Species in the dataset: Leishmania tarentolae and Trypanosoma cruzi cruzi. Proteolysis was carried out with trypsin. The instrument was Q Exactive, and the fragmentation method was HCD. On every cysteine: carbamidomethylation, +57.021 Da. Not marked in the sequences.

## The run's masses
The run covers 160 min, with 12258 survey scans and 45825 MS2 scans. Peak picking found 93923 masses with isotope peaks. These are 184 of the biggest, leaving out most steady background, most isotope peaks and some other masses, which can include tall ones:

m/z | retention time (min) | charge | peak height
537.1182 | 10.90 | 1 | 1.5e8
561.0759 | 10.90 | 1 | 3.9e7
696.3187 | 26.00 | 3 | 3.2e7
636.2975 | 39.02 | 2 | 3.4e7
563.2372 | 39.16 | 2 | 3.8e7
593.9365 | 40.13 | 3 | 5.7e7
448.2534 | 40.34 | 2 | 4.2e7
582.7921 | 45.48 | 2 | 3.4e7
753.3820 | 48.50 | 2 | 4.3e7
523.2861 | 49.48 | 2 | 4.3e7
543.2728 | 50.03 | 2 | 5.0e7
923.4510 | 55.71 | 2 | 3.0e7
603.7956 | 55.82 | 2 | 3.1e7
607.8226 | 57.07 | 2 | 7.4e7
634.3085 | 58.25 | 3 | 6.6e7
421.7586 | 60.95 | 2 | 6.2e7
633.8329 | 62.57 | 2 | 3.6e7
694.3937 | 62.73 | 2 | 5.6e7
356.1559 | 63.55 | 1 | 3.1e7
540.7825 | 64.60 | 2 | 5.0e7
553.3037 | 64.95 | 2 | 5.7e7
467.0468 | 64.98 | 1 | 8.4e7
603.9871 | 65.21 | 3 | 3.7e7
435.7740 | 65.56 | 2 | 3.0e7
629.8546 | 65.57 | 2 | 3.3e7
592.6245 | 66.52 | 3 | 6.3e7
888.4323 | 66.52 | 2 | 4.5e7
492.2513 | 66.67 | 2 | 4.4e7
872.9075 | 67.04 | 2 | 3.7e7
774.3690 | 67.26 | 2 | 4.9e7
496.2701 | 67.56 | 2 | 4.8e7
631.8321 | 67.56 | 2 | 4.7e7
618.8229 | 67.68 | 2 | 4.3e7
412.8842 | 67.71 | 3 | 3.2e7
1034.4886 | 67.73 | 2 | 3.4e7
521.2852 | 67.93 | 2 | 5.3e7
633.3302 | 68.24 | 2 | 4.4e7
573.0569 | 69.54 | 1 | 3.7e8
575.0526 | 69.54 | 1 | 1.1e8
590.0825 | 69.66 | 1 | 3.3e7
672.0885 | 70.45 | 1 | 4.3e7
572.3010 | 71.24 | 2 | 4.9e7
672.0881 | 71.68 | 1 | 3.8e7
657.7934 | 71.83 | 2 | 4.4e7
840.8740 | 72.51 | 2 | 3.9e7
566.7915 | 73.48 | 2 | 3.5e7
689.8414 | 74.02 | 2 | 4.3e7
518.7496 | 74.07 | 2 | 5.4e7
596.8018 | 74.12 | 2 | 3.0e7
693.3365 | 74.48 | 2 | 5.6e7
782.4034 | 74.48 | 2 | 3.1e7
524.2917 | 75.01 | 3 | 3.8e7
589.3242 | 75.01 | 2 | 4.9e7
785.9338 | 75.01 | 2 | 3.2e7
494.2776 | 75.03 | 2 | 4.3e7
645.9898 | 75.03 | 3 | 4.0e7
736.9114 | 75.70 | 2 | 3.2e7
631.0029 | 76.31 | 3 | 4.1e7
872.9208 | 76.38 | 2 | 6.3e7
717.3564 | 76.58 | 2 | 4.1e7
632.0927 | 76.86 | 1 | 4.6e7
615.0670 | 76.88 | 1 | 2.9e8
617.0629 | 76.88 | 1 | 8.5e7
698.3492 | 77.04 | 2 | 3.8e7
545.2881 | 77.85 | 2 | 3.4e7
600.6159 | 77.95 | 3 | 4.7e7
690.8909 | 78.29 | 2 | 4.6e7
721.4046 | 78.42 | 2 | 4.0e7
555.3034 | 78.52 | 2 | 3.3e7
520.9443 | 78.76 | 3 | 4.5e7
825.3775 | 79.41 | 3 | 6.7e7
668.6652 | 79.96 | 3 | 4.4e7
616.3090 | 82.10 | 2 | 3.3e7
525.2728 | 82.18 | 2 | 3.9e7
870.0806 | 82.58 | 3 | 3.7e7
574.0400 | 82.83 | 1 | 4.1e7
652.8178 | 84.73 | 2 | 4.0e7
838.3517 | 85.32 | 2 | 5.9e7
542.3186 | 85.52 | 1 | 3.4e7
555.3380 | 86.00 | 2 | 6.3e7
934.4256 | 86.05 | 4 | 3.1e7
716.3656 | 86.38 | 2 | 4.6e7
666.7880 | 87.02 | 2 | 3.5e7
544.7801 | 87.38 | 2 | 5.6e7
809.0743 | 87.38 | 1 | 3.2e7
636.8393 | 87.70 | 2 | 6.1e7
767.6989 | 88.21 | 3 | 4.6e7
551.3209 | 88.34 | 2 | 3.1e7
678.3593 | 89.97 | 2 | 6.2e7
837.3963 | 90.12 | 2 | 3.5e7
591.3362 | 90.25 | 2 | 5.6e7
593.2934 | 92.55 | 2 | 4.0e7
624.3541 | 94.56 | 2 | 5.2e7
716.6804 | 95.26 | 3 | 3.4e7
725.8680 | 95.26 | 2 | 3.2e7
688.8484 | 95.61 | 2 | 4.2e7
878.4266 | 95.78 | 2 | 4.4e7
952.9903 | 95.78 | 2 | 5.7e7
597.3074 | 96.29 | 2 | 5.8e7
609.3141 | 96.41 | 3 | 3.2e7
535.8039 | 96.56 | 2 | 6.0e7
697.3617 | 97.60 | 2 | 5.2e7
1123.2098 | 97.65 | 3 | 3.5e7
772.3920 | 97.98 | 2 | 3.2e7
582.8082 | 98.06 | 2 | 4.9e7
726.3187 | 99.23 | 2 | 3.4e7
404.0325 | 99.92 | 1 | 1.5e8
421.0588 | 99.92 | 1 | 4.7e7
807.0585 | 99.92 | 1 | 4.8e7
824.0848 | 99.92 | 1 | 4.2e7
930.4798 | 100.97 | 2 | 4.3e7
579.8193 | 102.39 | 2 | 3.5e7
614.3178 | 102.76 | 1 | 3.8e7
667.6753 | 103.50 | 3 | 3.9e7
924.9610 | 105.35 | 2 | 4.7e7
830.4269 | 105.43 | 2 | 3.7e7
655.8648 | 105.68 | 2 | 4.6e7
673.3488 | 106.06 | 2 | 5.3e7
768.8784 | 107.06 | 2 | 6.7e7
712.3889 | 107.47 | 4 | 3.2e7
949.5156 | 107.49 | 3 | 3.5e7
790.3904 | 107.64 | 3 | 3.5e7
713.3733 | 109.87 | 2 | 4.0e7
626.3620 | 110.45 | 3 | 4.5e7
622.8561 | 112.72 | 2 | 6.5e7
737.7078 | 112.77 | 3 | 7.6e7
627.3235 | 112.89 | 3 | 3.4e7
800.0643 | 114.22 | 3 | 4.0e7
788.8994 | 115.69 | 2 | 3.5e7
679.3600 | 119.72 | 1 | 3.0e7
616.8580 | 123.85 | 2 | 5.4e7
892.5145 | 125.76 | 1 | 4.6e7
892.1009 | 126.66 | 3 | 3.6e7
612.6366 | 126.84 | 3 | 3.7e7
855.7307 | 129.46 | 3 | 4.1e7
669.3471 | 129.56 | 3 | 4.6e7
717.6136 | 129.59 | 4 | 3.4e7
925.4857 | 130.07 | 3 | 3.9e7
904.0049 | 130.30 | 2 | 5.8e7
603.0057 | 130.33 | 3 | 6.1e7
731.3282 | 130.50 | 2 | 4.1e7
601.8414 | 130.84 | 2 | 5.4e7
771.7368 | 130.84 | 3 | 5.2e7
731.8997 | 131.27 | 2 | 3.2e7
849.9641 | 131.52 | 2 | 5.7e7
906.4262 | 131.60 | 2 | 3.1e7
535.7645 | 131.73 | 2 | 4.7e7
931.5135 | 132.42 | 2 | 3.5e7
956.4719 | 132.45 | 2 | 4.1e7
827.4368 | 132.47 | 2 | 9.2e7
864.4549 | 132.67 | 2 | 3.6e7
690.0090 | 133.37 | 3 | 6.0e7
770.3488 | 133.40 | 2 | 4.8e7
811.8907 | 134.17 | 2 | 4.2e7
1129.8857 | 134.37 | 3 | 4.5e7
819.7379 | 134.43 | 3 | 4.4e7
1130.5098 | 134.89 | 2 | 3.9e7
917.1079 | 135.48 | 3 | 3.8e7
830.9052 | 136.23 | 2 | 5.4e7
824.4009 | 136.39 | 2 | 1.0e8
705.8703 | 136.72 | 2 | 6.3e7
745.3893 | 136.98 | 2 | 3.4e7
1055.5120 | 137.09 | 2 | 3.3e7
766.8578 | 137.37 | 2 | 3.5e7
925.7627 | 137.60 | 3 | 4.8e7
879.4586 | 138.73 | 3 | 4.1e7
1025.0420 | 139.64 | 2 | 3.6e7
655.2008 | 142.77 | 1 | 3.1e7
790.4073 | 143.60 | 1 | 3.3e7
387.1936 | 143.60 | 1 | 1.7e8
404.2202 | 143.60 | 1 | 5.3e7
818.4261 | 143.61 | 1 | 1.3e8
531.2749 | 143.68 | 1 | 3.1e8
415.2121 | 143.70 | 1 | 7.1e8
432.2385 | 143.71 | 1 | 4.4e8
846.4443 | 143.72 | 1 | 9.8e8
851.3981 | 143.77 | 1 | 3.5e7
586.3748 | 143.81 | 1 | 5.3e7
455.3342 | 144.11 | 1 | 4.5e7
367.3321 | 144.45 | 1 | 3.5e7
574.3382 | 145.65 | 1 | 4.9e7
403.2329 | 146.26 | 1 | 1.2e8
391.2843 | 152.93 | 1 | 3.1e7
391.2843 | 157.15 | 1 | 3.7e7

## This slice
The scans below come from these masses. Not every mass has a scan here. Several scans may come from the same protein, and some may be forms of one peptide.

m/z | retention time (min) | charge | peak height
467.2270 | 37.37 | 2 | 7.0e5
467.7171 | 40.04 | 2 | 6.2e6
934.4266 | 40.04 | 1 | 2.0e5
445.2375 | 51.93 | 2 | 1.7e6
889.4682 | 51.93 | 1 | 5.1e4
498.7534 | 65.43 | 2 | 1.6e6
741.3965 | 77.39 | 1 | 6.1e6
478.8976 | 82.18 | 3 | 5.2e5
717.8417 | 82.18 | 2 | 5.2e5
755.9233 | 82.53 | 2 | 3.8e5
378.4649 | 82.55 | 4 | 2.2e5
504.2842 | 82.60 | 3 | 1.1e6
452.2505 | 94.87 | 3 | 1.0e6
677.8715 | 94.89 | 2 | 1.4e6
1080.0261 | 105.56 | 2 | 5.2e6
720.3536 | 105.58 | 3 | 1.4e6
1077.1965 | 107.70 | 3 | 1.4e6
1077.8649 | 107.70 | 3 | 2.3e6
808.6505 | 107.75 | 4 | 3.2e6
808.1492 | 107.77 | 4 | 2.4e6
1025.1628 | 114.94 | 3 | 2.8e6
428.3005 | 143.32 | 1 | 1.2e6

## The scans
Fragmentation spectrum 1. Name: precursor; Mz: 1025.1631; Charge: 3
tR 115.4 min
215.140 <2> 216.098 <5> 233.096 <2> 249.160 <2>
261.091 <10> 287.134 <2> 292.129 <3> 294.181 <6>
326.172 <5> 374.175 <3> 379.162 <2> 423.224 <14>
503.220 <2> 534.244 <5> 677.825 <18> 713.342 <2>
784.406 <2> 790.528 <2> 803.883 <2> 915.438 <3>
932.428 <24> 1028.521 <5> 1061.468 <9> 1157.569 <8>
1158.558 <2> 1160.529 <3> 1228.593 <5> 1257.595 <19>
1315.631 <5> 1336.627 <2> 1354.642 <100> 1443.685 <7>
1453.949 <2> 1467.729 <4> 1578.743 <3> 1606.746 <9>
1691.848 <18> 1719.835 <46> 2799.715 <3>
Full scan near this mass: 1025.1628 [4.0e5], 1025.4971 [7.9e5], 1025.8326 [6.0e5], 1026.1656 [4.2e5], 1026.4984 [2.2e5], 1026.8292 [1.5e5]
Assigned peaks: 216.098 -> int SQ, 233.096 -> a_2, 261.091 -> b_2, 287.134 -> int ASQ, 292.129 -> int QY, 294.181 -> int PPV, 326.172 -> int PVE, 374.175 -> b_3, 379.162 -> int SQY, 423.224 -> int PPVE, 503.220 -> b_4, 534.244 -> y_4, 677.825 -> y_12²⁺, 713.342 -> b_12-H2O²⁺, 803.883 -> b_13²⁺, 915.438 -> b_7, 932.428 -> y_8, 1028.521 -> b_8, 1061.468 -> y_9, 1157.569 -> b_9, 1160.529 -> y_10, 1228.593 -> b_10, 1257.595 -> y_11, 1315.631 -> b_11, 1336.627 -> y_12-H2O, 1354.642 -> y_12, 1443.685 -> b_12, 1467.729 -> y_13, 1606.746 -> b_13, 1691.848 -> a_14, 1719.835 -> b_14
Peptide candidates:
1. MELEQQRIEASQYLPPVEPTAEQACR - 0.99
Protein: Uncharacterized protein (LtaPh_1405600, A0A640KBY1)

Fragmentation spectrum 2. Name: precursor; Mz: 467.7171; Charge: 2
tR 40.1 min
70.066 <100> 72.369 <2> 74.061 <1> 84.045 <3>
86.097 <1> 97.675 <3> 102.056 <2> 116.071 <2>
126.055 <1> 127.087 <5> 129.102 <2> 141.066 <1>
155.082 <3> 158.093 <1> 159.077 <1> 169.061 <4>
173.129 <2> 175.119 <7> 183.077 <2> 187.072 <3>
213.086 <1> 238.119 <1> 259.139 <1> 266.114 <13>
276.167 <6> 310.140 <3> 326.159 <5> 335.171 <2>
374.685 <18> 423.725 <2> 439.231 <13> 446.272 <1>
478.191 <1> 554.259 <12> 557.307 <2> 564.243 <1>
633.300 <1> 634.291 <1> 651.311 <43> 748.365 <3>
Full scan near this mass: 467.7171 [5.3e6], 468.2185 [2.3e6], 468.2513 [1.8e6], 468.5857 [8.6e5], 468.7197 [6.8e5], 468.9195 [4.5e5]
Assigned peaks: 70.066 -> immonium P, 74.061 -> immonium T, 84.045 -> immonium E-H2O, 102.056 -> a_1, 127.087 -> int GP-CO, 155.082 -> int GP, 158.093 -> y_1-NH3, 159.077 -> a_2, 169.061 -> b_2-H2O, 175.119 -> y_1, 187.072 -> b_2, 213.086 -> int PD, 259.139 -> y_2-NH3, 266.114 -> b_3-H2O, 276.167 -> y_2, 310.140 -> int PPD, 326.159 -> y_5²⁺, 374.685 -> y_6²⁺, 439.231 -> y_3, 478.191 -> b_5-H2O, 554.259 -> y_4, 633.300 -> y_5-H2O, 651.311 -> y_5, 748.365 -> y_6
Peptide candidates:
1. EGPPDYTR - 0.99
Protein: Uncharacterized protein (LtaPh_1405600, A0A640KBY1)

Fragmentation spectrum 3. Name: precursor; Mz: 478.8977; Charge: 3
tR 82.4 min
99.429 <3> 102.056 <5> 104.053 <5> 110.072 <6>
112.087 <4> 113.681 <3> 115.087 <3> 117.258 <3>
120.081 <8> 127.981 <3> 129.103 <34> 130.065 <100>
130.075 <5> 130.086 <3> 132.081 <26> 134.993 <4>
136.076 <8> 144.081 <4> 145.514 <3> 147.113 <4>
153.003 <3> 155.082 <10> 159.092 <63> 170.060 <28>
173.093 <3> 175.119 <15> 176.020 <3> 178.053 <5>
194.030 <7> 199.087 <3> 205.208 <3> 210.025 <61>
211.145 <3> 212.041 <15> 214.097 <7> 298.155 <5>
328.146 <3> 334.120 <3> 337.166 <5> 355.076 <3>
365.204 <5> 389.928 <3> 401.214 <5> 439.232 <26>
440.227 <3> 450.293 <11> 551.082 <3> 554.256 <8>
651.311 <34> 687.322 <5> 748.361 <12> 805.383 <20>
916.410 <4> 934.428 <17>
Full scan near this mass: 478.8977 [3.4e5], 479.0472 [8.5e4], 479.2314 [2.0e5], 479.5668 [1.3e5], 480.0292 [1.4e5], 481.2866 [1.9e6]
Compared with scan 2, the neutral mass is about 500.25 Da heavier. Recurring here: that scan's y_1, y_3, y_4, y_5 and y_6. Moved by the same mass: scan 2's b_2 to 687.322 (b_5 here).
Assigned peaks: 102.056 -> immonium E, 112.087 -> immonium R-NH3, 130.075 -> y_2-NH3²⁺, 136.076 -> immonium Y, 159.092 -> immonium W, 175.119 -> y_1, 439.232 -> y_3, 554.256 -> y_4, 651.311 -> y_5, 687.322 -> b_5, 748.361 -> y_6, 805.383 -> y_7, 916.410 -> y_8-H2O, 934.428 -> y_8
Peptide candidates:
1. WWKEGPPDYTR - 0.99
Protein: Uncharacterized protein (LtaPh_1405600, A0A640KBY1)

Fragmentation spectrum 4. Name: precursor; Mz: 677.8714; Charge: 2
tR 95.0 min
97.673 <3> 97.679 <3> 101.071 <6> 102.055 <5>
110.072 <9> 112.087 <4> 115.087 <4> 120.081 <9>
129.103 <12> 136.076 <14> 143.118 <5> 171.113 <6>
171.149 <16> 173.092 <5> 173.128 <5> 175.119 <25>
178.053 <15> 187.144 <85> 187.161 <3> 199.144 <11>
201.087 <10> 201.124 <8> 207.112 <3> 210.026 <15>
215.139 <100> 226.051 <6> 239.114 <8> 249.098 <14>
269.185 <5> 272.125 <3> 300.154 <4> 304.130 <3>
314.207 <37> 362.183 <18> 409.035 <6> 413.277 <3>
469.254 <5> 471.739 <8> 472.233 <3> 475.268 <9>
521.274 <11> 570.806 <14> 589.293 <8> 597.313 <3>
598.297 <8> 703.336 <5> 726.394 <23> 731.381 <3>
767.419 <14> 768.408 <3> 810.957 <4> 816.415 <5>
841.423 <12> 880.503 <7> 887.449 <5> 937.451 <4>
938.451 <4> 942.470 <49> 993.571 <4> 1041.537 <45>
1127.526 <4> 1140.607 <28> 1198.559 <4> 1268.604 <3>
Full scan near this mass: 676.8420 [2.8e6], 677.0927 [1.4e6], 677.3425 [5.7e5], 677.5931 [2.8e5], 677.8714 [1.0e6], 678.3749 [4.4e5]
Assigned peaks: 102.055 -> immonium E, 112.087 -> immonium R-NH3, 120.081 -> immonium F, 171.149 -> int VV-CO, 173.128 -> int VT-CO, 175.119 -> y_1, 187.144 -> a_2, 199.144 -> int VV, 201.124 -> int VT, 215.139 -> b_2, 314.207 -> b_3, 413.277 -> b_4, 469.254 -> y_3, 471.739 -> y_7²⁺, 521.274 -> y_8²⁺, 570.806 -> y_9²⁺, 598.297 -> y_4, 726.394 -> y_5, 841.423 -> y_6, 942.470 -> y_7, 1041.537 -> y_8, 1140.607 -> y_9
Peptide candidates:
1. TLVVTDKEFFR - 0.99
Protein: Uncharacterized protein (LtaPh_1405600, A0A640KBY1)

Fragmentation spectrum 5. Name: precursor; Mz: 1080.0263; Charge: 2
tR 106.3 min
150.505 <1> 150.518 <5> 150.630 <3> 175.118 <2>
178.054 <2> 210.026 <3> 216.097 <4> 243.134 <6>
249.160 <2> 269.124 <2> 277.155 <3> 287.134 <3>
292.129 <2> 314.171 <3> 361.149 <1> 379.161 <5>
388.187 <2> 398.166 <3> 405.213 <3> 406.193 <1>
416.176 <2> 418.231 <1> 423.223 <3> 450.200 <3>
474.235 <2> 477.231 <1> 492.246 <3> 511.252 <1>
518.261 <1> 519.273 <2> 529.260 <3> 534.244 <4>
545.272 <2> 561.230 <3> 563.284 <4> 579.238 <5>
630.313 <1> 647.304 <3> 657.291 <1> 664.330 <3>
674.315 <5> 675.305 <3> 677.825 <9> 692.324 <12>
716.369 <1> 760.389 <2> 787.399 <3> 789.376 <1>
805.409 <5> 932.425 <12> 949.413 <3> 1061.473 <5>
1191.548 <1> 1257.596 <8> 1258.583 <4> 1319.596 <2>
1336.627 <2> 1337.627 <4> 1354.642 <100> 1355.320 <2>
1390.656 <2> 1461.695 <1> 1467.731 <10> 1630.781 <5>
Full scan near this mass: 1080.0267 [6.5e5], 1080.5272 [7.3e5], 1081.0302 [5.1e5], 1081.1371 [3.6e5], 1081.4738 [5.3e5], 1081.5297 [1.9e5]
Compared with scan 1, the neutral mass is about 914.43 Da lighter. The peaks in common include that scan's y_4, y_8, y_9, y_11, y_12, y_12²⁺ and y_13. Moved by the same mass: that scan's b_9 to 243.134 (b_2 here), b_10 to 314.171 (b_3 here), b_12 to 529.260 (b_5 here), b_13 to 692.324 (b_6 here), b_14 to 805.409 (b_7 here).
Assigned peaks: 175.118 -> y_1, 216.097 -> int SQ, 243.134 -> b_2, 249.160 -> int YL-CO, 269.124 -> int ASQ-H2O, 277.155 -> int YL, 287.134 -> int ASQ, 292.129 -> int QY, 314.171 -> b_3, 361.149 -> int SQY-H2O, 379.161 -> int SQY, 405.213 -> int QYL, 406.193 -> y_3, 416.176 -> int EASQ, 423.223 -> int PPVE, 450.200 -> int ASQY, 492.246 -> int SQYL, 511.252 -> b_5-H2O, 529.260 -> b_5, 534.244 -> y_4, 664.330 -> a_6, 674.315 -> b_6-H2O, 675.305 -> b_6-NH3, 677.825 -> y_12²⁺, 692.324 -> b_6, 787.399 -> b_7-H2O, 805.409 -> b_7, 932.425 -> y_8, 1061.473 -> y_9, 1257.596 -> y_11, 1336.627 -> y_12-H2O, 1337.627 -> y_12-NH3, 1354.642 -> y_12, 1467.731 -> y_13, 1630.781 -> y_14
Peptide candidates:
1. IEASQYLPPVEPTAEQACR - 0.99
Protein: Uncharacterized protein (LtaPh_1405600, A0A640KBY1)

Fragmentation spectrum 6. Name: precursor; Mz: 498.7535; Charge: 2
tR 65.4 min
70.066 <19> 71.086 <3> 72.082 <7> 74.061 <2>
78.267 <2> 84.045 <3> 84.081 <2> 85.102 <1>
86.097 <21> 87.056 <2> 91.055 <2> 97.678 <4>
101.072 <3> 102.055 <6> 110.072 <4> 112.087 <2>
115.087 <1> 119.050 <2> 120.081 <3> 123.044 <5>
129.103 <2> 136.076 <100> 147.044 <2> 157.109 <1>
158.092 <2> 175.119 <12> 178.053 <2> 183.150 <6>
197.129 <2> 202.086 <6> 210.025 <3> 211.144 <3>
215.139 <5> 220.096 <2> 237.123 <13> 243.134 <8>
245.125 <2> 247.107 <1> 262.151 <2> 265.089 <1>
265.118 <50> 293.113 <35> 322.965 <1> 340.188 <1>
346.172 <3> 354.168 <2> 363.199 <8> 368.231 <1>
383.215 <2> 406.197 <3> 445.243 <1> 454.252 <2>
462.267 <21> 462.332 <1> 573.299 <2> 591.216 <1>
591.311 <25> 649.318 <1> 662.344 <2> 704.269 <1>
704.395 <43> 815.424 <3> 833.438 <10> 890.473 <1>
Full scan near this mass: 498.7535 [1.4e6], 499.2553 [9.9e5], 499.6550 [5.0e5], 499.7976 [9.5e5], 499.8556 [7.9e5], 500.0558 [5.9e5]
Assigned peaks: 72.082 -> immonium V, 74.061 -> immonium T, 84.045 -> immonium E-H2O, 86.097 -> immonium L/I, 102.055 -> immonium E, 112.087 -> immonium R-NH3, 136.076 -> immonium Y, 157.109 -> y_1-H2O, 158.092 -> y_1-NH3, 175.119 -> y_1, 215.139 -> int EL-CO, 243.134 -> int EL, 245.125 -> y_2-NH3, 262.151 -> y_2, 265.118 -> a_2, 293.113 -> b_2, 346.172 -> y_3-NH3, 363.199 -> y_3, 406.197 -> b_3, 445.243 -> y_4-NH3, 462.267 -> y_4, 573.299 -> y_5-H2O, 591.311 -> y_5, 704.395 -> y_6, 815.424 -> y_7-H2O, 833.438 -> y_7
Peptide candidates:
1. YELEVTSR - 0.99
Protein: Uncharacterized protein (LtaPh_1405600, A0A640KBY1)

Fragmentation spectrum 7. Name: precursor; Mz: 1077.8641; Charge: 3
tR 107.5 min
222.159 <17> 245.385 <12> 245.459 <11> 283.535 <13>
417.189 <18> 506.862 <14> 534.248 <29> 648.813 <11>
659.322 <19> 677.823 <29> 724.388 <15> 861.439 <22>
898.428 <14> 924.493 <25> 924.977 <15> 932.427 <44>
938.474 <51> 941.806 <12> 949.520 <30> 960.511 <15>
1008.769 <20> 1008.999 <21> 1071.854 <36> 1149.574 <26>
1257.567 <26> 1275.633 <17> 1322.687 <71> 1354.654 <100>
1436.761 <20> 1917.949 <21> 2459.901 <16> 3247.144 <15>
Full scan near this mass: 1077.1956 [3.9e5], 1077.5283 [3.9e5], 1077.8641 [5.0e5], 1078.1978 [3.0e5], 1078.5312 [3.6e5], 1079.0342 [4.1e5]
Assigned peaks: 417.189 -> b_3, 534.248 -> y_4, 648.813 -> b_10-NH3²⁺, 659.322 -> b_5, 677.823 -> y_12²⁺, 932.427 -> y_8, 938.474 -> b_15²⁺, 1149.574 -> b_19²⁺, 1257.567 -> y_11, 1275.633 -> b_22-NH3²⁺, 1354.654 -> y_12
Peptide candidates:
1. RMELEQQRIEASQYLPPVEPTAEQACR selected as M+2 - 0.60
Protein: Uncharacterized protein (LtaPh_1405600, A0A640KBY1), if the peptide is right

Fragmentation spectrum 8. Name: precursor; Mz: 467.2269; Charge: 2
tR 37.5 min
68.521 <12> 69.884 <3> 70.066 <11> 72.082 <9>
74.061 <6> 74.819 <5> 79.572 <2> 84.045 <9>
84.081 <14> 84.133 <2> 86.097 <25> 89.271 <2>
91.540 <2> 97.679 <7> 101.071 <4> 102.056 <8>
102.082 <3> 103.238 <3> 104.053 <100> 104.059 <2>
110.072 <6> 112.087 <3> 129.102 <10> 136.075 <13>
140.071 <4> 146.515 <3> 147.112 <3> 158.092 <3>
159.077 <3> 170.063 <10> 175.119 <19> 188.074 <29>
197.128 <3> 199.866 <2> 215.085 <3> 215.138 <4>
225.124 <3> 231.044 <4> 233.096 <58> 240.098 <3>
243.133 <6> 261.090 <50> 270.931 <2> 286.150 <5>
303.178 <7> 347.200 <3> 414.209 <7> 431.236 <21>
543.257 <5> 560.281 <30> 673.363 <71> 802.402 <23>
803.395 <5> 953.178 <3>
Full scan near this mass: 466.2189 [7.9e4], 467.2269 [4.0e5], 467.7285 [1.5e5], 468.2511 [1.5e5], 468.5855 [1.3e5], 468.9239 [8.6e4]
Assigned peaks: 84.045 -> immonium E-H2O, 86.097 -> immonium L/I, 101.071 -> immonium Q, 102.056 -> immonium E, 104.053 -> immonium M, 112.087 -> immonium R-NH3, 158.092 -> y_1-NH3, 175.119 -> y_1, 215.138 -> int EL-CO, 225.124 -> int EL-H2O, 233.096 -> a_2, 243.133 -> int EL, 261.090 -> b_2, 286.150 -> y_2-NH3, 303.178 -> y_2, 414.209 -> y_3-NH3, 431.236 -> y_3, 543.257 -> y_4-NH3, 560.281 -> y_4, 673.363 -> y_5, 802.402 -> y_6
Peptide candidates:
1. MELEQQR - 0.99
Protein: Uncharacterized protein (LtaPh_1405600, A0A640KBY1)

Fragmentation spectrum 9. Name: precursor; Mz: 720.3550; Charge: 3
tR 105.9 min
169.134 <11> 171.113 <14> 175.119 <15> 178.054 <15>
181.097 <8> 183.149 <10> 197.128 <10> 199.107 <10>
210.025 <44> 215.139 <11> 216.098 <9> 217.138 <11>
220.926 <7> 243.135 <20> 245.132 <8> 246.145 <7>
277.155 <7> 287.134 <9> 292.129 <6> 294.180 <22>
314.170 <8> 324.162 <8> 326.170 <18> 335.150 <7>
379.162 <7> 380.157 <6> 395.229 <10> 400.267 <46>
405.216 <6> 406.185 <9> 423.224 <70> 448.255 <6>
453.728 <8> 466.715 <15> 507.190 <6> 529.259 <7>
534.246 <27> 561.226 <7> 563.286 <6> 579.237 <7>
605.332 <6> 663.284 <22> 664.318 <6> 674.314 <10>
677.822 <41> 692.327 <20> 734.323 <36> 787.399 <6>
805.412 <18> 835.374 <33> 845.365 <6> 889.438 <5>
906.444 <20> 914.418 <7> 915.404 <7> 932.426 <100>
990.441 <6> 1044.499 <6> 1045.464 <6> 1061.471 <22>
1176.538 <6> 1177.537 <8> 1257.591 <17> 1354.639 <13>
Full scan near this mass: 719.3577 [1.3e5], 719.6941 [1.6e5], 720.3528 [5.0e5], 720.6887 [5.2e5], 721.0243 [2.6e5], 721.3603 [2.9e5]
The same neutral mass as scan 5, at another charge and at about the same time. Shared peaks include scan 5's y_1, y_3, y_4, y_8, y_9, y_11, y_12 and y_12²⁺.
Assigned peaks: 169.134 -> int PV-CO, 171.113 -> int PT-CO, 175.119 -> y_1, 181.097 -> int PT-H2O, 197.128 -> int PV, 199.107 -> int PT, 215.139 -> a_2, 216.098 -> int SQ, 243.135 -> b_2, 277.155 -> int YL, 287.134 -> int ASQ, 292.129 -> int QY, 294.180 -> int PPV, 314.170 -> b_3, 326.170 -> int PVE, 335.150 -> y_2, 379.162 -> int SQY, 405.216 -> int QYL, 406.185 -> y_3, 423.224 -> int PPVE, 466.715 -> y_8²⁺, 529.259 -> b_5, 534.246 -> y_4, 663.284 -> y_5, 674.314 -> b_6-H2O, 677.822 -> y_12²⁺, 692.327 -> b_6, 734.323 -> y_6, 787.399 -> b_7-H2O, 805.412 -> b_7, 835.374 -> y_7, 914.418 -> y_8-H2O, 915.404 -> y_8-NH3, 932.426 -> y_8, 1061.471 -> y_9, 1257.591 -> y_11, 1354.639 -> y_12
Peptide candidates:
1. IEASQYLPPVEPTAEQACR - 0.99
Protein: Uncharacterized protein (LtaPh_1405600, A0A640KBY1)

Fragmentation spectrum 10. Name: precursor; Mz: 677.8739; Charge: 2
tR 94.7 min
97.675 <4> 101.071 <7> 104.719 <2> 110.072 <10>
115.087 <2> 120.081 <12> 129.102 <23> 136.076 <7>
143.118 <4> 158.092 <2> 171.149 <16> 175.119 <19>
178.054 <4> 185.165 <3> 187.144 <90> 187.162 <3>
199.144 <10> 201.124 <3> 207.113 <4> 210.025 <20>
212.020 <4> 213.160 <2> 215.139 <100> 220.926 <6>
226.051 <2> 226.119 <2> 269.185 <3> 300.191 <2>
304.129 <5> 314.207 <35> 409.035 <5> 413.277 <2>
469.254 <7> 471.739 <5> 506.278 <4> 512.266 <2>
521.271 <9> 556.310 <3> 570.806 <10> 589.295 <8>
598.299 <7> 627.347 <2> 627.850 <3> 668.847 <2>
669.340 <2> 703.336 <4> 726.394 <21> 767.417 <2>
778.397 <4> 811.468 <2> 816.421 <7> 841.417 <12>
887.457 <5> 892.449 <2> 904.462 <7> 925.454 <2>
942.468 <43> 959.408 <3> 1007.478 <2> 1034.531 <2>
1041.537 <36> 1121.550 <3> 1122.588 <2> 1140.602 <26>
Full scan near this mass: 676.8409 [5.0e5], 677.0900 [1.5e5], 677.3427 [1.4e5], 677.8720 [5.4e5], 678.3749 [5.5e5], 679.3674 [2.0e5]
Same precursor as scan 4 and at about the same time. Shared peaks include scan 4's y_5, y_6, y_7, y_7²⁺, y_8, y_8²⁺, y_9 and y_9²⁺.
Assigned peaks: 120.081 -> immonium F, 158.092 -> y_1-NH3, 171.149 -> int VV-CO, 175.119 -> y_1, 185.165 -> int LV-CO, 187.144 -> a_2, 199.144 -> int VV, 201.124 -> int VT, 213.160 -> int LV, 215.139 -> b_2, 300.191 -> int VVT, 314.207 -> b_3, 413.277 -> b_4, 469.254 -> y_3, 471.739 -> y_7²⁺, 512.266 -> y_8-H2O²⁺, 521.271 -> y_8²⁺, 570.806 -> y_9²⁺, 598.299 -> y_4, 627.347 -> y_10²⁺, 627.850 -> y_10²⁺+i, 726.394 -> y_5, 841.417 -> y_6, 942.468 -> y_7, 1041.537 -> y_8, 1122.588 -> y_9-H2O, 1140.602 -> y_9
Peptide candidates:
1. TLVVTDKEFFR - 0.99
Protein: Uncharacterized protein (LtaPh_1405600, A0A640KBY1)

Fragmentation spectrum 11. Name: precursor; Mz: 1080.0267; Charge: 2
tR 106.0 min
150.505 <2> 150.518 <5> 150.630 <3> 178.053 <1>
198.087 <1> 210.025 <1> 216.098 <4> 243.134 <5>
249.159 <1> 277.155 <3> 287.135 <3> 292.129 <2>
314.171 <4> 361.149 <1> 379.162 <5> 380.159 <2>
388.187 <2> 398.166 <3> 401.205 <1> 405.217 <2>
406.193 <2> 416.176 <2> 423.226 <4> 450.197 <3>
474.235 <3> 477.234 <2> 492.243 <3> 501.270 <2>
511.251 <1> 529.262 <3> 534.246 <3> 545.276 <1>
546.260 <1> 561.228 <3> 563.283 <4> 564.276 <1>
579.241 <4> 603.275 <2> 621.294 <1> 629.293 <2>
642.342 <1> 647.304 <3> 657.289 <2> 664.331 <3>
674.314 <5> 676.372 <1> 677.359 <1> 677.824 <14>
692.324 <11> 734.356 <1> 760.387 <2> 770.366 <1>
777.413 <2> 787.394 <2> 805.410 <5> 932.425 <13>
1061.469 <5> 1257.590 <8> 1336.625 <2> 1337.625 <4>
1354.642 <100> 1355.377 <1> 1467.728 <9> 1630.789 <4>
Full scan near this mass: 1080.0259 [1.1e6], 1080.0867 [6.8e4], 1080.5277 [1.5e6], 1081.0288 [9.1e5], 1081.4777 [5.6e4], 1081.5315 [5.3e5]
The same precursor as scan 5 and at about the same time. The peaks in common include that scan's y_4, y_8, y_9, y_11, y_12, y_12²⁺, y_13 and y_14.
Assigned peaks: 198.087 -> int SQ-H2O, 216.098 -> int SQ, 243.134 -> b_2, 249.159 -> int YL-CO, 277.155 -> int YL, 287.135 -> int ASQ, 292.129 -> int QY, 314.171 -> b_3, 361.149 -> int SQY-H2O, 379.162 -> int SQY, 401.205 -> b_4, 405.217 -> int QYL, 416.176 -> int EASQ, 423.226 -> int PPVE, 450.197 -> int ASQY, 492.243 -> int SQYL, 501.270 -> a_5, 511.251 -> b_5-H2O, 529.262 -> b_5, 534.246 -> y_4, 629.293 -> y_11²⁺, 664.331 -> a_6, 674.314 -> b_6-H2O, 677.824 -> y_12²⁺, 692.324 -> b_6, 777.413 -> a_7, 787.394 -> b_7-H2O, 805.410 -> b_7, 932.425 -> y_8, 1061.469 -> y_9, 1257.590 -> y_11, 1336.625 -> y_12-H2O, 1337.625 -> y_12-NH3, 1354.642 -> y_12, 1467.728 -> y_13, 1630.789 -> y_14
Peptide candidates:
1. IEASQYLPPVEPTAEQACR - 0.99
Protein: Uncharacterized protein (LtaPh_1405600, A0A640KBY1)

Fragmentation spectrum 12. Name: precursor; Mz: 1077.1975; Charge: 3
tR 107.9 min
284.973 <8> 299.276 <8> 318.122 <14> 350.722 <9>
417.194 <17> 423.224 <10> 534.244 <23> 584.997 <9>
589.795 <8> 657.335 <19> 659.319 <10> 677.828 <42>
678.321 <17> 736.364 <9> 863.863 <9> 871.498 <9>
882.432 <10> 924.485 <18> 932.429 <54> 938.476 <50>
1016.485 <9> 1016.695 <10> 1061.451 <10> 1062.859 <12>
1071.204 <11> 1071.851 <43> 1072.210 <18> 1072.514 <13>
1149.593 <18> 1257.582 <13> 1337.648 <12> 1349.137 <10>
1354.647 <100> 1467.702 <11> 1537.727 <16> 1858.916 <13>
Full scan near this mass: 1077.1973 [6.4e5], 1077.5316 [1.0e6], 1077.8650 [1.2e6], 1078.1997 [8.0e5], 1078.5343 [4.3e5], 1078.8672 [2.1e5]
Against scan 1, the neutral mass is about 156.10 Da heavier. Shared peaks include scan 1's y_4, y_8, y_9, y_11, y_12, y_12²⁺ and y_13. Shifted by that mass: that scan's b_2 to 417.194 (b_3 here), b_4 to 659.319 (b_5 here).
Assigned peaks: 318.122 -> y_2-NH3, 417.194 -> b_3, 423.224 -> int PPVE, 534.244 -> y_4, 657.335 -> b_10²⁺, 659.319 -> b_5, 677.828 -> y_12²⁺, 736.364 -> b_12²⁺, 932.429 -> y_8, 938.476 -> b_15²⁺, 1061.451 -> y_9, 1071.204 -> parent-H2O³⁺, 1149.593 -> b_19²⁺, 1257.582 -> y_11, 1354.647 -> y_12, 1467.702 -> y_13, 1858.916 -> b_15-NH3
Peptide candidates:
1. RMELEQQRIEASQYLPPVEPTAEQACR - 0.90
Protein: Uncharacterized protein (LtaPh_1405600, A0A640KBY1)

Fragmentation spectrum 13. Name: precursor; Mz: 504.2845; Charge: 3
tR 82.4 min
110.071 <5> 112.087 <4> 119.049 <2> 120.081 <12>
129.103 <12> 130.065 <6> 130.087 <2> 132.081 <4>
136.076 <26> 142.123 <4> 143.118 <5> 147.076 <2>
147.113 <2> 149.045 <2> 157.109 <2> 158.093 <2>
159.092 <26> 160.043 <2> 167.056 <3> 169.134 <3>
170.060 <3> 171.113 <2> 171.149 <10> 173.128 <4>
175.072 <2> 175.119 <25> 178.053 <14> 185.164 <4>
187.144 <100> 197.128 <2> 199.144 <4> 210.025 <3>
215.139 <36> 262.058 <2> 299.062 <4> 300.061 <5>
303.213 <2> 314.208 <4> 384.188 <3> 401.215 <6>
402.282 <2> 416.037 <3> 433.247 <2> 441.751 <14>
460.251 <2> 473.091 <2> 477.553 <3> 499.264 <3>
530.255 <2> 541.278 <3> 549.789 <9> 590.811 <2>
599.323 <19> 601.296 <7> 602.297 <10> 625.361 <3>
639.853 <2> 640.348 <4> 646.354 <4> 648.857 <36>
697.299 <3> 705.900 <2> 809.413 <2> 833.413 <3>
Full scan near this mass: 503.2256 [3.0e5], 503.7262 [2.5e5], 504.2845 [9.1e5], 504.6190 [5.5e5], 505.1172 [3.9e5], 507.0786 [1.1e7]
Relative to scan 10, the neutral mass is about 156.10 Da heavier. Shared peaks include that scan's b_2, b_3 and y_1. Moved by the same mass, divided by the ion's charge: scan 10's y_3 to 625.361 (y_4 here), y_7²⁺ to 549.789 (y_8²⁺ here), y_8²⁺ to 599.323 (y_9²⁺ here), y_9²⁺ to 648.857 (y_10²⁺ here).
Assigned peaks: 112.087 -> immonium R-NH3, 120.081 -> immonium F, 157.109 -> y_1-H2O, 158.093 -> y_1-NH3, 171.149 -> int VV-CO, 175.119 -> y_1, 187.144 -> a_2, 197.128 -> b_2-H2O, 199.144 -> int VV, 215.139 -> b_2, 314.208 -> b_3, 441.751 -> y_6²⁺, 499.264 -> y_7²⁺, 541.278 -> y_8-NH3²⁺, 549.789 -> y_8²⁺, 590.811 -> b_10²⁺, 599.323 -> y_9²⁺, 625.361 -> y_4, 639.853 -> y_10-H2O²⁺, 640.348 -> y_10-NH3²⁺, 648.857 -> y_10²⁺
Peptide candidates:
1. TLVVTDKEFFRR - 0.99
Protein: Uncharacterized protein (LtaPh_1405600, A0A640KBY1)

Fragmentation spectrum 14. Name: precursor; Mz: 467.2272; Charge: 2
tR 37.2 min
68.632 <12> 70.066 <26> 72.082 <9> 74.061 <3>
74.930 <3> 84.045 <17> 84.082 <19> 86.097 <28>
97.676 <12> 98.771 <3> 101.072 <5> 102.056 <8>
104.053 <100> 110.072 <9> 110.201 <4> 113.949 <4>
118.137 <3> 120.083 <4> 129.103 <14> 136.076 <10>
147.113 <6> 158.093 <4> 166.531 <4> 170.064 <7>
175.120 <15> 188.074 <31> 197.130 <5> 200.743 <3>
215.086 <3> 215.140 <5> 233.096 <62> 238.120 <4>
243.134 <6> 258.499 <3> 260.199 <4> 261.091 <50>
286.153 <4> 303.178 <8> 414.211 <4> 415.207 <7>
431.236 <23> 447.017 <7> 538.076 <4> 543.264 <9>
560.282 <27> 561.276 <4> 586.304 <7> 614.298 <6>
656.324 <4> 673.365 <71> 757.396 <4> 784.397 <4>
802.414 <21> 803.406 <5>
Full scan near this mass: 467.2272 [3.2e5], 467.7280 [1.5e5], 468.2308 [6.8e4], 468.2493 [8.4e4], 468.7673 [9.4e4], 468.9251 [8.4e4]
The same precursor as scan 8 and at about the same time. The peaks in common include that scan's b_2, y_1, y_2, y_3, y_4, y_5 and y_6.
Assigned peaks: 84.045 -> immonium E-H2O, 86.097 -> immonium L/I, 101.072 -> immonium Q, 102.056 -> immonium E, 104.053 -> immonium M, 158.093 -> y_1-NH3, 175.120 -> y_1, 215.140 -> int EL-CO, 233.096 -> a_2, 243.134 -> int EL, 261.091 -> b_2, 286.153 -> y_2-NH3, 303.178 -> y_2, 414.211 -> y_3-NH3, 431.236 -> y_3, 560.282 -> y_4, 673.365 -> y_5, 784.397 -> y_6-H2O, 802.414 -> y_6
Peptide candidates:
1. MELEQQR - 0.99
Protein: Uncharacterized protein (LtaPh_1405600, A0A640KBY1)

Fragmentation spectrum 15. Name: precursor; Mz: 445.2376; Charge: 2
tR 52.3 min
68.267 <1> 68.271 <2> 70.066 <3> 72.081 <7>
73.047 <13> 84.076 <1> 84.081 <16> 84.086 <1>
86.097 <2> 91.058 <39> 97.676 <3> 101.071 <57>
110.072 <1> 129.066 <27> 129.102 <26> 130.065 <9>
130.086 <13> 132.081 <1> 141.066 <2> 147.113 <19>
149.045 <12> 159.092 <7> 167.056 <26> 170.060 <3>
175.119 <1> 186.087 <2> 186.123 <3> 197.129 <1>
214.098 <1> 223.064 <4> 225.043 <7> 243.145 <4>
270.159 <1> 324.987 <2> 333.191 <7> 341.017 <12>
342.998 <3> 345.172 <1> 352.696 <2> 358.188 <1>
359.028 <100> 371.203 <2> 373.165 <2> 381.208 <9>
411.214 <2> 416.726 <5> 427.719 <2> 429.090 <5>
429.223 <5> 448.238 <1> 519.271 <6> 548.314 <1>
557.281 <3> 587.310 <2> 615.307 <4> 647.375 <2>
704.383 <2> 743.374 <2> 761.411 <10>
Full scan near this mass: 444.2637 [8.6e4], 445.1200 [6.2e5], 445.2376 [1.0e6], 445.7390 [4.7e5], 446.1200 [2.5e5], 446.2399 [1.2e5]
Assigned peaks: 84.081 -> immonium K-NH3, 101.071 -> a_2, 129.066 -> b_2, 129.102 -> y_1-H2O, 130.086 -> y_1-NH3, 147.113 -> y_1, 159.092 -> immonium W, 186.087 -> b_3, 243.145 -> int GGK, 333.191 -> y_2, 352.696 -> y_5²⁺, 371.203 -> b_5, 381.208 -> y_6²⁺, 416.726 -> y_7²⁺, 429.223 -> int GGKW, 519.271 -> y_3, 557.281 -> b_6, 647.375 -> y_4, 704.383 -> y_5, 761.411 -> y_6
Peptide candidates:
1. GAGGKWWK - 0.99
Protein: Uncharacterized protein (LtaPh_1405600, A0A640KBY1)

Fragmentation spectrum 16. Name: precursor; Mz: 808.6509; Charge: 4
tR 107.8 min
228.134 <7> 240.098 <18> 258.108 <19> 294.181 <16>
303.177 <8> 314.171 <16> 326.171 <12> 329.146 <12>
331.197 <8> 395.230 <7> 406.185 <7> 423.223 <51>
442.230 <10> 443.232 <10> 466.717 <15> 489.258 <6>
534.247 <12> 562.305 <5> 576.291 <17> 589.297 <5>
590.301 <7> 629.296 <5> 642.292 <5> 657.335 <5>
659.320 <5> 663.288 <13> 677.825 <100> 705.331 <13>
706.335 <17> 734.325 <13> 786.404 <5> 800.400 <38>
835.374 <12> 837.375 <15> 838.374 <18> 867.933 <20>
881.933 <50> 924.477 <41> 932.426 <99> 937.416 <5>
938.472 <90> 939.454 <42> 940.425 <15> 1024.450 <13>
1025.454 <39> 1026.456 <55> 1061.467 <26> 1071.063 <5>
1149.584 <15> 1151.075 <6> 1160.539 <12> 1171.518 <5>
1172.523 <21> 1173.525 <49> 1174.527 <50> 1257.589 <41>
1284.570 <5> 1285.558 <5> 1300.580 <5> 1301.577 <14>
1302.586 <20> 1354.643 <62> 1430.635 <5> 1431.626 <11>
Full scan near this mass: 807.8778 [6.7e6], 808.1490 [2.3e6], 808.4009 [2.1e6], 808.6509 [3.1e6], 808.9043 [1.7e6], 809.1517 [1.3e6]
Assigned peaks: 240.098 -> int EQ-H2O, 258.108 -> int EQ, 294.181 -> int PPV, 314.171 -> int IEA, 326.171 -> int PVE, 329.146 -> int AEQ, 406.185 -> y_3, 423.223 -> int PPVE, 466.717 -> y_8²⁺, 534.247 -> y_4, 629.296 -> y_11²⁺, 642.292 -> b_5-NH3, 657.335 -> b_10²⁺, 659.320 -> b_5, 663.288 -> y_5, 677.825 -> y_12²⁺, 734.325 -> y_6, 800.400 -> b_13²⁺, 835.374 -> y_7, 881.933 -> b_14²⁺, 932.426 -> y_8, 938.472 -> b_15²⁺, 1061.467 -> y_9, 1149.584 -> b_19²⁺, 1160.539 -> y_10, 1257.589 -> y_11, 1354.643 -> y_12
Peptide candidates:
1. RMELEQQRIEASQYLPPVEPTAEQACR selected as M+2 - 0.99
Protein: Uncharacterized protein (LtaPh_1405600, A0A640KBY1)

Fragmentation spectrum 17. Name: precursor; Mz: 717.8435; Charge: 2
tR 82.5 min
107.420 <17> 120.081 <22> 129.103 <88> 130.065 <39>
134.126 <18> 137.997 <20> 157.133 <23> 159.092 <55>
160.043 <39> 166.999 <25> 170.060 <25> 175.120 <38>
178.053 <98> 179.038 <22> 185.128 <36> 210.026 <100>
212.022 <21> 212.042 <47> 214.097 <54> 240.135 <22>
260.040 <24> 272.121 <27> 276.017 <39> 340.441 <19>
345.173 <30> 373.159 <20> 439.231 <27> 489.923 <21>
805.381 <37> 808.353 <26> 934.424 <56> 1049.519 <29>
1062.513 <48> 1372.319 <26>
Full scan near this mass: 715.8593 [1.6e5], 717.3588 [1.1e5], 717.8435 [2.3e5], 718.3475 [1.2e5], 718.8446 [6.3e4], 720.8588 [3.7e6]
The same neutral mass as scan 3, at another charge and at about the same time. The peaks in common include scan 3's y_1, y_3, y_7 and y_8.
Assigned peaks: 159.092 -> immonium W, 175.120 -> y_1, 345.173 -> a_2, 373.159 -> b_2, 439.231 -> y_3, 805.381 -> y_7, 934.424 -> y_8, 1062.513 -> y_9
Peptide candidates:
1. WWKEGPPDYTR - 0.99
Protein: Uncharacterized protein (LtaPh_1405600, A0A640KBY1)

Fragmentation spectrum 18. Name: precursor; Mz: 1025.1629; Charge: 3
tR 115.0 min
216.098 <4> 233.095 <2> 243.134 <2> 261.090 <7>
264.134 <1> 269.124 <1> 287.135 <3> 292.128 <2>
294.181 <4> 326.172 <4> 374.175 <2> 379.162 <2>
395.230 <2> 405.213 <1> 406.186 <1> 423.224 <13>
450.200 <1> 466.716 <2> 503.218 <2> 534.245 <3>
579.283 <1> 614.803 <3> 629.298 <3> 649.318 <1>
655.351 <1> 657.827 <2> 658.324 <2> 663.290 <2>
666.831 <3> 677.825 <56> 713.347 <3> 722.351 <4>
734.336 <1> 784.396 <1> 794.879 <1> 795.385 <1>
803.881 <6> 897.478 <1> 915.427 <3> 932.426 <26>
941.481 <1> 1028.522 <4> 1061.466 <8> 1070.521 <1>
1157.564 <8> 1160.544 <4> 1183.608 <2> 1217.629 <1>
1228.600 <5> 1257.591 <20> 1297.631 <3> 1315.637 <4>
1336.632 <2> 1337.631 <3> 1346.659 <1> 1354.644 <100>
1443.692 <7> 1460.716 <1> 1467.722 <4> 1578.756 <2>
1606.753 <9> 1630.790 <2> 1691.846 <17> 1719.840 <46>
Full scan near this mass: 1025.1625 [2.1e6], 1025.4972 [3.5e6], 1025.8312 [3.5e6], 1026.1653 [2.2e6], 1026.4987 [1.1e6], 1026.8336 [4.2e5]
The same precursor as scan 1 and at about the same time. Recurring here: scan 1's y_4, y_8, y_9, y_10, y_11, y_12, y_12²⁺ and y_13.
Assigned peaks: 216.098 -> int SQ, 233.095 -> a_2, 243.134 -> int EL, 261.090 -> b_2, 264.134 -> int QY-CO, 269.124 -> int ASQ-H2O, 287.135 -> int ASQ, 292.128 -> int QY, 294.181 -> int PPV, 326.172 -> int PVE, 374.175 -> b_3, 379.162 -> int SQY, 405.213 -> int QYL, 406.186 -> y_3, 423.224 -> int PPVE, 450.200 -> int ASQY, 466.716 -> y_8²⁺, 503.218 -> b_4, 534.245 -> y_4, 579.283 -> b_9²⁺, 614.803 -> b_10²⁺, 629.298 -> y_11²⁺, 649.318 -> b_11-H2O²⁺, 658.324 -> b_11²⁺, 663.290 -> y_5, 677.825 -> y_12²⁺, 713.347 -> b_12-H2O²⁺, 722.351 -> b_12²⁺, 794.879 -> b_13-H2O²⁺, 795.385 -> b_13-H2O²⁺+i, 803.881 -> b_13²⁺, 915.427 -> b_7, 932.426 -> y_8, 1028.522 -> b_8, 1061.466 -> y_9, 1157.564 -> b_9, 1160.544 -> y_10, 1228.600 -> b_10, 1257.591 -> y_11, 1297.631 -> b_11-H2O, 1315.637 -> b_11, 1336.632 -> y_12-H2O, 1354.644 -> y_12, 1443.692 -> b_12, 1467.722 -> y_13, 1578.756 -> a_13, 1606.753 -> b_13, 1630.790 -> y_14, 1691.846 -> a_14, 1719.840 -> b_14
Peptide candidates:
1. MELEQQRIEASQYLPPVEPTAEQACR - 0.99
Protein: Uncharacterized protein (LtaPh_1405600, A0A640KBY1)

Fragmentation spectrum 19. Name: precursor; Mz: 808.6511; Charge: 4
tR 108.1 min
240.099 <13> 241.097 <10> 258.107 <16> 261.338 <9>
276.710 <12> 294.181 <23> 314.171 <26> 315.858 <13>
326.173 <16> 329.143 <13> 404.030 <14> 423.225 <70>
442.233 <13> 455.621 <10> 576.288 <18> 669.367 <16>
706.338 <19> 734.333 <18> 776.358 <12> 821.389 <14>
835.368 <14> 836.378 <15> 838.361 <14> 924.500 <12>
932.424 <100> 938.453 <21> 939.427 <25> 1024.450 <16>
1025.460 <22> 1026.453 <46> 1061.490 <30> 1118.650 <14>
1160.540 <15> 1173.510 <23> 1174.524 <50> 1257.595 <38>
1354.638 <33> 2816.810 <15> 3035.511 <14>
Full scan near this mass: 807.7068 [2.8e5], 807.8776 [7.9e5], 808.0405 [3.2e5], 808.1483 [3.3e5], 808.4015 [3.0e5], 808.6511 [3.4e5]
Assigned peaks: 294.181 -> int PPV, 314.171 -> int IEA, 326.173 -> int PVE, 329.143 -> int AEQ, 423.225 -> int PPVE, 734.333 -> y_6, 835.368 -> y_7, 836.378 -> y_7+i, 932.424 -> y_8, 938.453 -> y_24³⁺, 1160.540 -> y_10, 1257.595 -> y_11, 1354.638 -> y_12
Peptide candidates:
1. RMELEQQRIEASQYLPPVEPTAEQACR selected as M+2 - 0.90
Protein: Uncharacterized protein (LtaPh_1405600, A0A640KBY1)

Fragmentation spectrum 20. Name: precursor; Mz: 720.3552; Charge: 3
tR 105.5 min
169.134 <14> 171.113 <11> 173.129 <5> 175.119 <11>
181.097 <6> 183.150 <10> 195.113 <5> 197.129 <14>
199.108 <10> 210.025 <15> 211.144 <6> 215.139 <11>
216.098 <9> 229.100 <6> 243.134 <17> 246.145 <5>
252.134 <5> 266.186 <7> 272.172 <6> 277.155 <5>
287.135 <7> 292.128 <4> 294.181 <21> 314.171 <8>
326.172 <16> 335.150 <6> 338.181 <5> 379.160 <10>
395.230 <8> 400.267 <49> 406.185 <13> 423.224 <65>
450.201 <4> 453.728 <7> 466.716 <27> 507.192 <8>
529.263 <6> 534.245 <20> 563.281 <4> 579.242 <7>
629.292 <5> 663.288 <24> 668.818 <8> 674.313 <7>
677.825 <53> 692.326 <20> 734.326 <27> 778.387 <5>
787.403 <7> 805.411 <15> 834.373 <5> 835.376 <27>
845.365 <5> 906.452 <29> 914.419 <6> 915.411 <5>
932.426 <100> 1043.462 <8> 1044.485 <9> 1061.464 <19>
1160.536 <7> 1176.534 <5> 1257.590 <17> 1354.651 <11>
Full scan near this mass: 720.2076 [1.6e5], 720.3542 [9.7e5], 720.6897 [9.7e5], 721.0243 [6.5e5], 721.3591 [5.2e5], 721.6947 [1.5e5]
The same precursor as scan 9 and at about the same time. Shared peaks include scan 9's y_6, y_7, y_8, y_8²⁺, y_9, y_11, y_12 and y_12²⁺.
Assigned peaks: 169.134 -> int PV-CO, 171.113 -> int PT-CO, 175.119 -> y_1, 181.097 -> int PT-H2O, 183.150 -> int LP-CO, 195.113 -> int PP, 197.129 -> int PV, 199.108 -> int PT, 211.144 -> int LP, 215.139 -> a_2, 216.098 -> int SQ, 243.134 -> b_2, 277.155 -> int YL, 287.135 -> int ASQ, 292.128 -> int QY, 294.181 -> int PPV, 314.171 -> b_3, 326.172 -> int PVE, 335.150 -> y_2, 379.160 -> int SQY, 406.185 -> y_3, 423.224 -> int PPVE, 450.201 -> int ASQY, 466.716 -> y_8²⁺, 529.263 -> b_5, 534.245 -> y_4, 629.292 -> y_11²⁺, 663.288 -> y_5, 668.818 -> y_12-H2O²⁺, 674.313 -> b_6-H2O, 677.825 -> y_12²⁺, 692.326 -> b_6, 734.326 -> y_6, 787.403 -> b_7-H2O, 805.411 -> b_7, 835.376 -> y_7, 914.419 -> y_8-H2O, 932.426 -> y_8, 1043.462 -> y_9-H2O, 1061.464 -> y_9, 1160.536 -> y_10, 1257.590 -> y_11, 1354.651 -> y_12
Peptide candidates:
1. IEASQYLPPVEPTAEQACR - 0.99
Protein: Uncharacterized protein (LtaPh_1405600, A0A640KBY1)
Another precursor seems to contribute: SLHKYNWDPLPMYDPRK [z=3] - 338.181 -> b_3, 400.267 -> y_3, 906.452 -> y_7, 1044.485 -> b_8

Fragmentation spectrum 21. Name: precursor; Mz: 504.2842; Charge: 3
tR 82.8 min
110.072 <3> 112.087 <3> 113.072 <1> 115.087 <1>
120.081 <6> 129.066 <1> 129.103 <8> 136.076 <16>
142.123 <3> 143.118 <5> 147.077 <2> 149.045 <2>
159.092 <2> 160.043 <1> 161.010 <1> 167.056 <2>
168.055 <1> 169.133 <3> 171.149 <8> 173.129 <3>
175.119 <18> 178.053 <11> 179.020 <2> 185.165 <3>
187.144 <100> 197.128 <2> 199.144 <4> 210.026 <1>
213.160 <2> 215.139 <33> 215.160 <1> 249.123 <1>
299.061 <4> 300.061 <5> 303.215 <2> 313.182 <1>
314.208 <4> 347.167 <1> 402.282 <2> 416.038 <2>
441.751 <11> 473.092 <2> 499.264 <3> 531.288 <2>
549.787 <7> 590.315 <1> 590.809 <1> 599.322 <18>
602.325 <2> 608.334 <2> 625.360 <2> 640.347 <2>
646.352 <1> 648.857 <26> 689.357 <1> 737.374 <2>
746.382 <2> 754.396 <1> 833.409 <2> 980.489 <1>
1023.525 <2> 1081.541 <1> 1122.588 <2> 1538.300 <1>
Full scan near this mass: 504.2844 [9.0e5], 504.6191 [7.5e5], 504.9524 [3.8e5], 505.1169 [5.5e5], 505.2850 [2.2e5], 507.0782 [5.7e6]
The same precursor as scan 13 and at about the same time. Shared peaks include that scan's b_3, y_1, y_4, y_6²⁺, y_7²⁺, y_8²⁺, y_9²⁺ and y_10²⁺.
Assigned peaks: 112.087 -> immonium R-NH3, 120.081 -> immonium F, 171.149 -> int VV-CO, 175.119 -> y_1, 185.165 -> int LV-CO, 187.144 -> a_2, 197.128 -> b_2-H2O, 199.144 -> int VV, 213.160 -> int LV, 215.139 -> b_2, 313.182 -> y_4²⁺, 314.208 -> b_3, 441.751 -> y_6²⁺, 499.264 -> y_7²⁺, 549.787 -> y_8²⁺, 590.315 -> y_9-H2O²⁺, 599.322 -> y_9²⁺, 608.334 -> y_4-NH3, 625.360 -> y_4, 640.347 -> y_10-NH3²⁺, 648.857 -> y_10²⁺, 737.374 -> y_5-NH3, 754.396 -> y_5, 980.489 -> y_7-NH3, 1081.541 -> y_8-NH3
Peptide candidates:
1. TLVVTDKEFFRR - 0.99
Protein: Uncharacterized protein (LtaPh_1405600, A0A640KBY1)

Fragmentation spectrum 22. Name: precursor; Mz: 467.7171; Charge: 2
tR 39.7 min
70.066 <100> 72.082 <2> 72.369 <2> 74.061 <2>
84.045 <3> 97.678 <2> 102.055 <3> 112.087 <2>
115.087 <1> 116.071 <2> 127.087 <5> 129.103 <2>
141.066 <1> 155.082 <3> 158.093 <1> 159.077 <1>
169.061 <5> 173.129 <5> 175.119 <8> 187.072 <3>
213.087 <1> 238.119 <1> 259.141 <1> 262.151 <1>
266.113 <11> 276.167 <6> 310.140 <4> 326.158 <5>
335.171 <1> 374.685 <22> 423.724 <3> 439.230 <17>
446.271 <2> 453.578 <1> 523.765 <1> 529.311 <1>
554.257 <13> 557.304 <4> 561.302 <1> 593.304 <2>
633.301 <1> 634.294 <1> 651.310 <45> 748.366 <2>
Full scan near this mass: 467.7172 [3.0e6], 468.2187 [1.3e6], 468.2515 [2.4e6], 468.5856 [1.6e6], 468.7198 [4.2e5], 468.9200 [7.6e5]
Same precursor as scan 2 and at about the same time. Shared peaks include that scan's y_1, y_2, y_3, y_4, y_5, y_5²⁺, y_6 and y_6²⁺.
Assigned peaks: 70.066 -> immonium P, 74.061 -> immonium T, 84.045 -> immonium E-H2O, 102.055 -> a_1, 112.087 -> immonium R-NH3, 127.087 -> int GP-CO, 155.082 -> int GP, 158.093 -> y_1-NH3, 159.077 -> a_2, 169.061 -> b_2-H2O, 175.119 -> y_1, 187.072 -> b_2, 213.087 -> int PD, 259.141 -> y_2-NH3, 266.113 -> b_3-H2O, 276.167 -> y_2, 310.140 -> int PPD, 326.158 -> y_5²⁺, 374.685 -> y_6²⁺, 439.230 -> y_3, 554.257 -> y_4, 633.301 -> y_5-H2O, 651.310 -> y_5, 748.366 -> y_6
Peptide candidates:
1. EGPPDYTR - 0.99
Protein: Uncharacterized protein (LtaPh_1405600, A0A640KBY1)

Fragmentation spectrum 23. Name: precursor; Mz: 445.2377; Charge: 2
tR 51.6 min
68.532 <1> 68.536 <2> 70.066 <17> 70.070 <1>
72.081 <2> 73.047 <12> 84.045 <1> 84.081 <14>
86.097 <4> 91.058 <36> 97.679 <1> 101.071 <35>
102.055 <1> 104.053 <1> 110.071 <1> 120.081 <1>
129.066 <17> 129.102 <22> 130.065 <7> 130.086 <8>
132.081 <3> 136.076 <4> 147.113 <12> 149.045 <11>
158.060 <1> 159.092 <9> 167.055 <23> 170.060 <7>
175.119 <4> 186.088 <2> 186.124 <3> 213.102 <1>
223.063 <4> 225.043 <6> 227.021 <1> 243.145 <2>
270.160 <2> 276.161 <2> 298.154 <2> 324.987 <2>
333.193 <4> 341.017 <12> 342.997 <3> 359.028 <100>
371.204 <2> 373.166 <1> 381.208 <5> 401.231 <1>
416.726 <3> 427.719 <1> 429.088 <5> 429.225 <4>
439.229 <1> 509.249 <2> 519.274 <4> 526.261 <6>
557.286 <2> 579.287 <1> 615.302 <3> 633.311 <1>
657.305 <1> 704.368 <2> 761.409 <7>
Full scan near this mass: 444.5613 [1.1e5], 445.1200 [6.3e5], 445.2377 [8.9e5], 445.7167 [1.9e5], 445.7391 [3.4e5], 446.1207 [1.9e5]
Same precursor as scan 15. The peaks in common include that scan's b_5, b_6, y_1, y_2, y_3, y_6, y_6²⁺ and y_7²⁺.
Assigned peaks: 84.081 -> immonium K-NH3, 101.071 -> a_2, 129.066 -> b_2, 129.102 -> y_1-H2O, 130.086 -> y_1-NH3, 147.113 -> y_1, 159.092 -> immonium W, 186.088 -> b_3, 243.145 -> int GGK, 333.193 -> y_2, 371.204 -> b_5, 381.208 -> y_6²⁺, 416.726 -> y_7²⁺, 429.225 -> int GGKW, 519.274 -> y_3, 557.286 -> b_6, 761.409 -> y_6
Peptide candidates:
1. GAGGKWWK - 0.98
Protein: Uncharacterized protein (LtaPh_1405600, A0A640KBY1)

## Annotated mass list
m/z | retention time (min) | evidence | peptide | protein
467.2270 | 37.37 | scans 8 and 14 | MELEQQR | Uncharacterized protein (A0A640KBY1)
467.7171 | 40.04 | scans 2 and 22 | EGPPDYTR | Uncharacterized protein (A0A640KBY1)
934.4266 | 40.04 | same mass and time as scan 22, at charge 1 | EGPPDYTR | Uncharacterized protein (A0A640KBY1)
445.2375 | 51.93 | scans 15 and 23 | GAGGKWWK | Uncharacterized protein (A0A640KBY1)
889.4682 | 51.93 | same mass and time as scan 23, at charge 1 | GAGGKWWK | Uncharacterized protein (A0A640KBY1)
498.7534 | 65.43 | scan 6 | YELEVTSR | Uncharacterized protein (A0A640KBY1)
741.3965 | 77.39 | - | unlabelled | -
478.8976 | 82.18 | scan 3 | WWKEGPPDYTR | Uncharacterized protein (A0A640KBY1)
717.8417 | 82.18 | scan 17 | WWKEGPPDYTR | Uncharacterized protein (A0A640KBY1)
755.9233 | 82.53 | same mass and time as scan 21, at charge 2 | TLVVTDKEFFRR | Uncharacterized protein (A0A640KBY1)
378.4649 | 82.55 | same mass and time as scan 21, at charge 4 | TLVVTDKEFFRR | Uncharacterized protein (A0A640KBY1)
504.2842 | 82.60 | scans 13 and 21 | TLVVTDKEFFRR | Uncharacterized protein (A0A640KBY1)
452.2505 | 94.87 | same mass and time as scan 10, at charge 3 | TLVVTDKEFFR | Uncharacterized protein (A0A640KBY1)
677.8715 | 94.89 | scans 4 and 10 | TLVVTDKEFFR | Uncharacterized protein (A0A640KBY1)
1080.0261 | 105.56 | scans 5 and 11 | IEASQYLPPVEPTAEQACR | Uncharacterized protein (A0A640KBY1)
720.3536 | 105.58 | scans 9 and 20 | IEASQYLPPVEPTAEQACR | Uncharacterized protein (A0A640KBY1)
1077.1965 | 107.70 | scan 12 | RMELEQQRIEASQYLPPVEPTAEQACR | Uncharacterized protein (A0A640KBY1)
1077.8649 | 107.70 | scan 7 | RMELEQQRIEASQYLPPVEPTAEQACR selected as M+2 (uncertain) | Uncharacterized protein (A0A640KBY1), if the peptide is right
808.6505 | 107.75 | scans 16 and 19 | RMELEQQRIEASQYLPPVEPTAEQACR selected as M+2 | Uncharacterized protein (A0A640KBY1)
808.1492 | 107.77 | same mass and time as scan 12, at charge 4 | RMELEQQRIEASQYLPPVEPTAEQACR | Uncharacterized protein (A0A640KBY1)
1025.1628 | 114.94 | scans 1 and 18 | MELEQQRIEASQYLPPVEPTAEQACR | Uncharacterized protein (A0A640KBY1)
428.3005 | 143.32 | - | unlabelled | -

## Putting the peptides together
- Scans 1, 2, 3, 4, 5, 6, 8, 9, 10, 11, 12, 13, 14, 15, 16, 17, 18, 19, 20, 21, 22 and 23: 10 peptides of Uncharacterized protein (LtaPh_1405600, A0A640KBY1). These scans cover residues 20-35, 40-66, 78-89 and 93-100 of its 126 residues. Scan 7 may belong here too.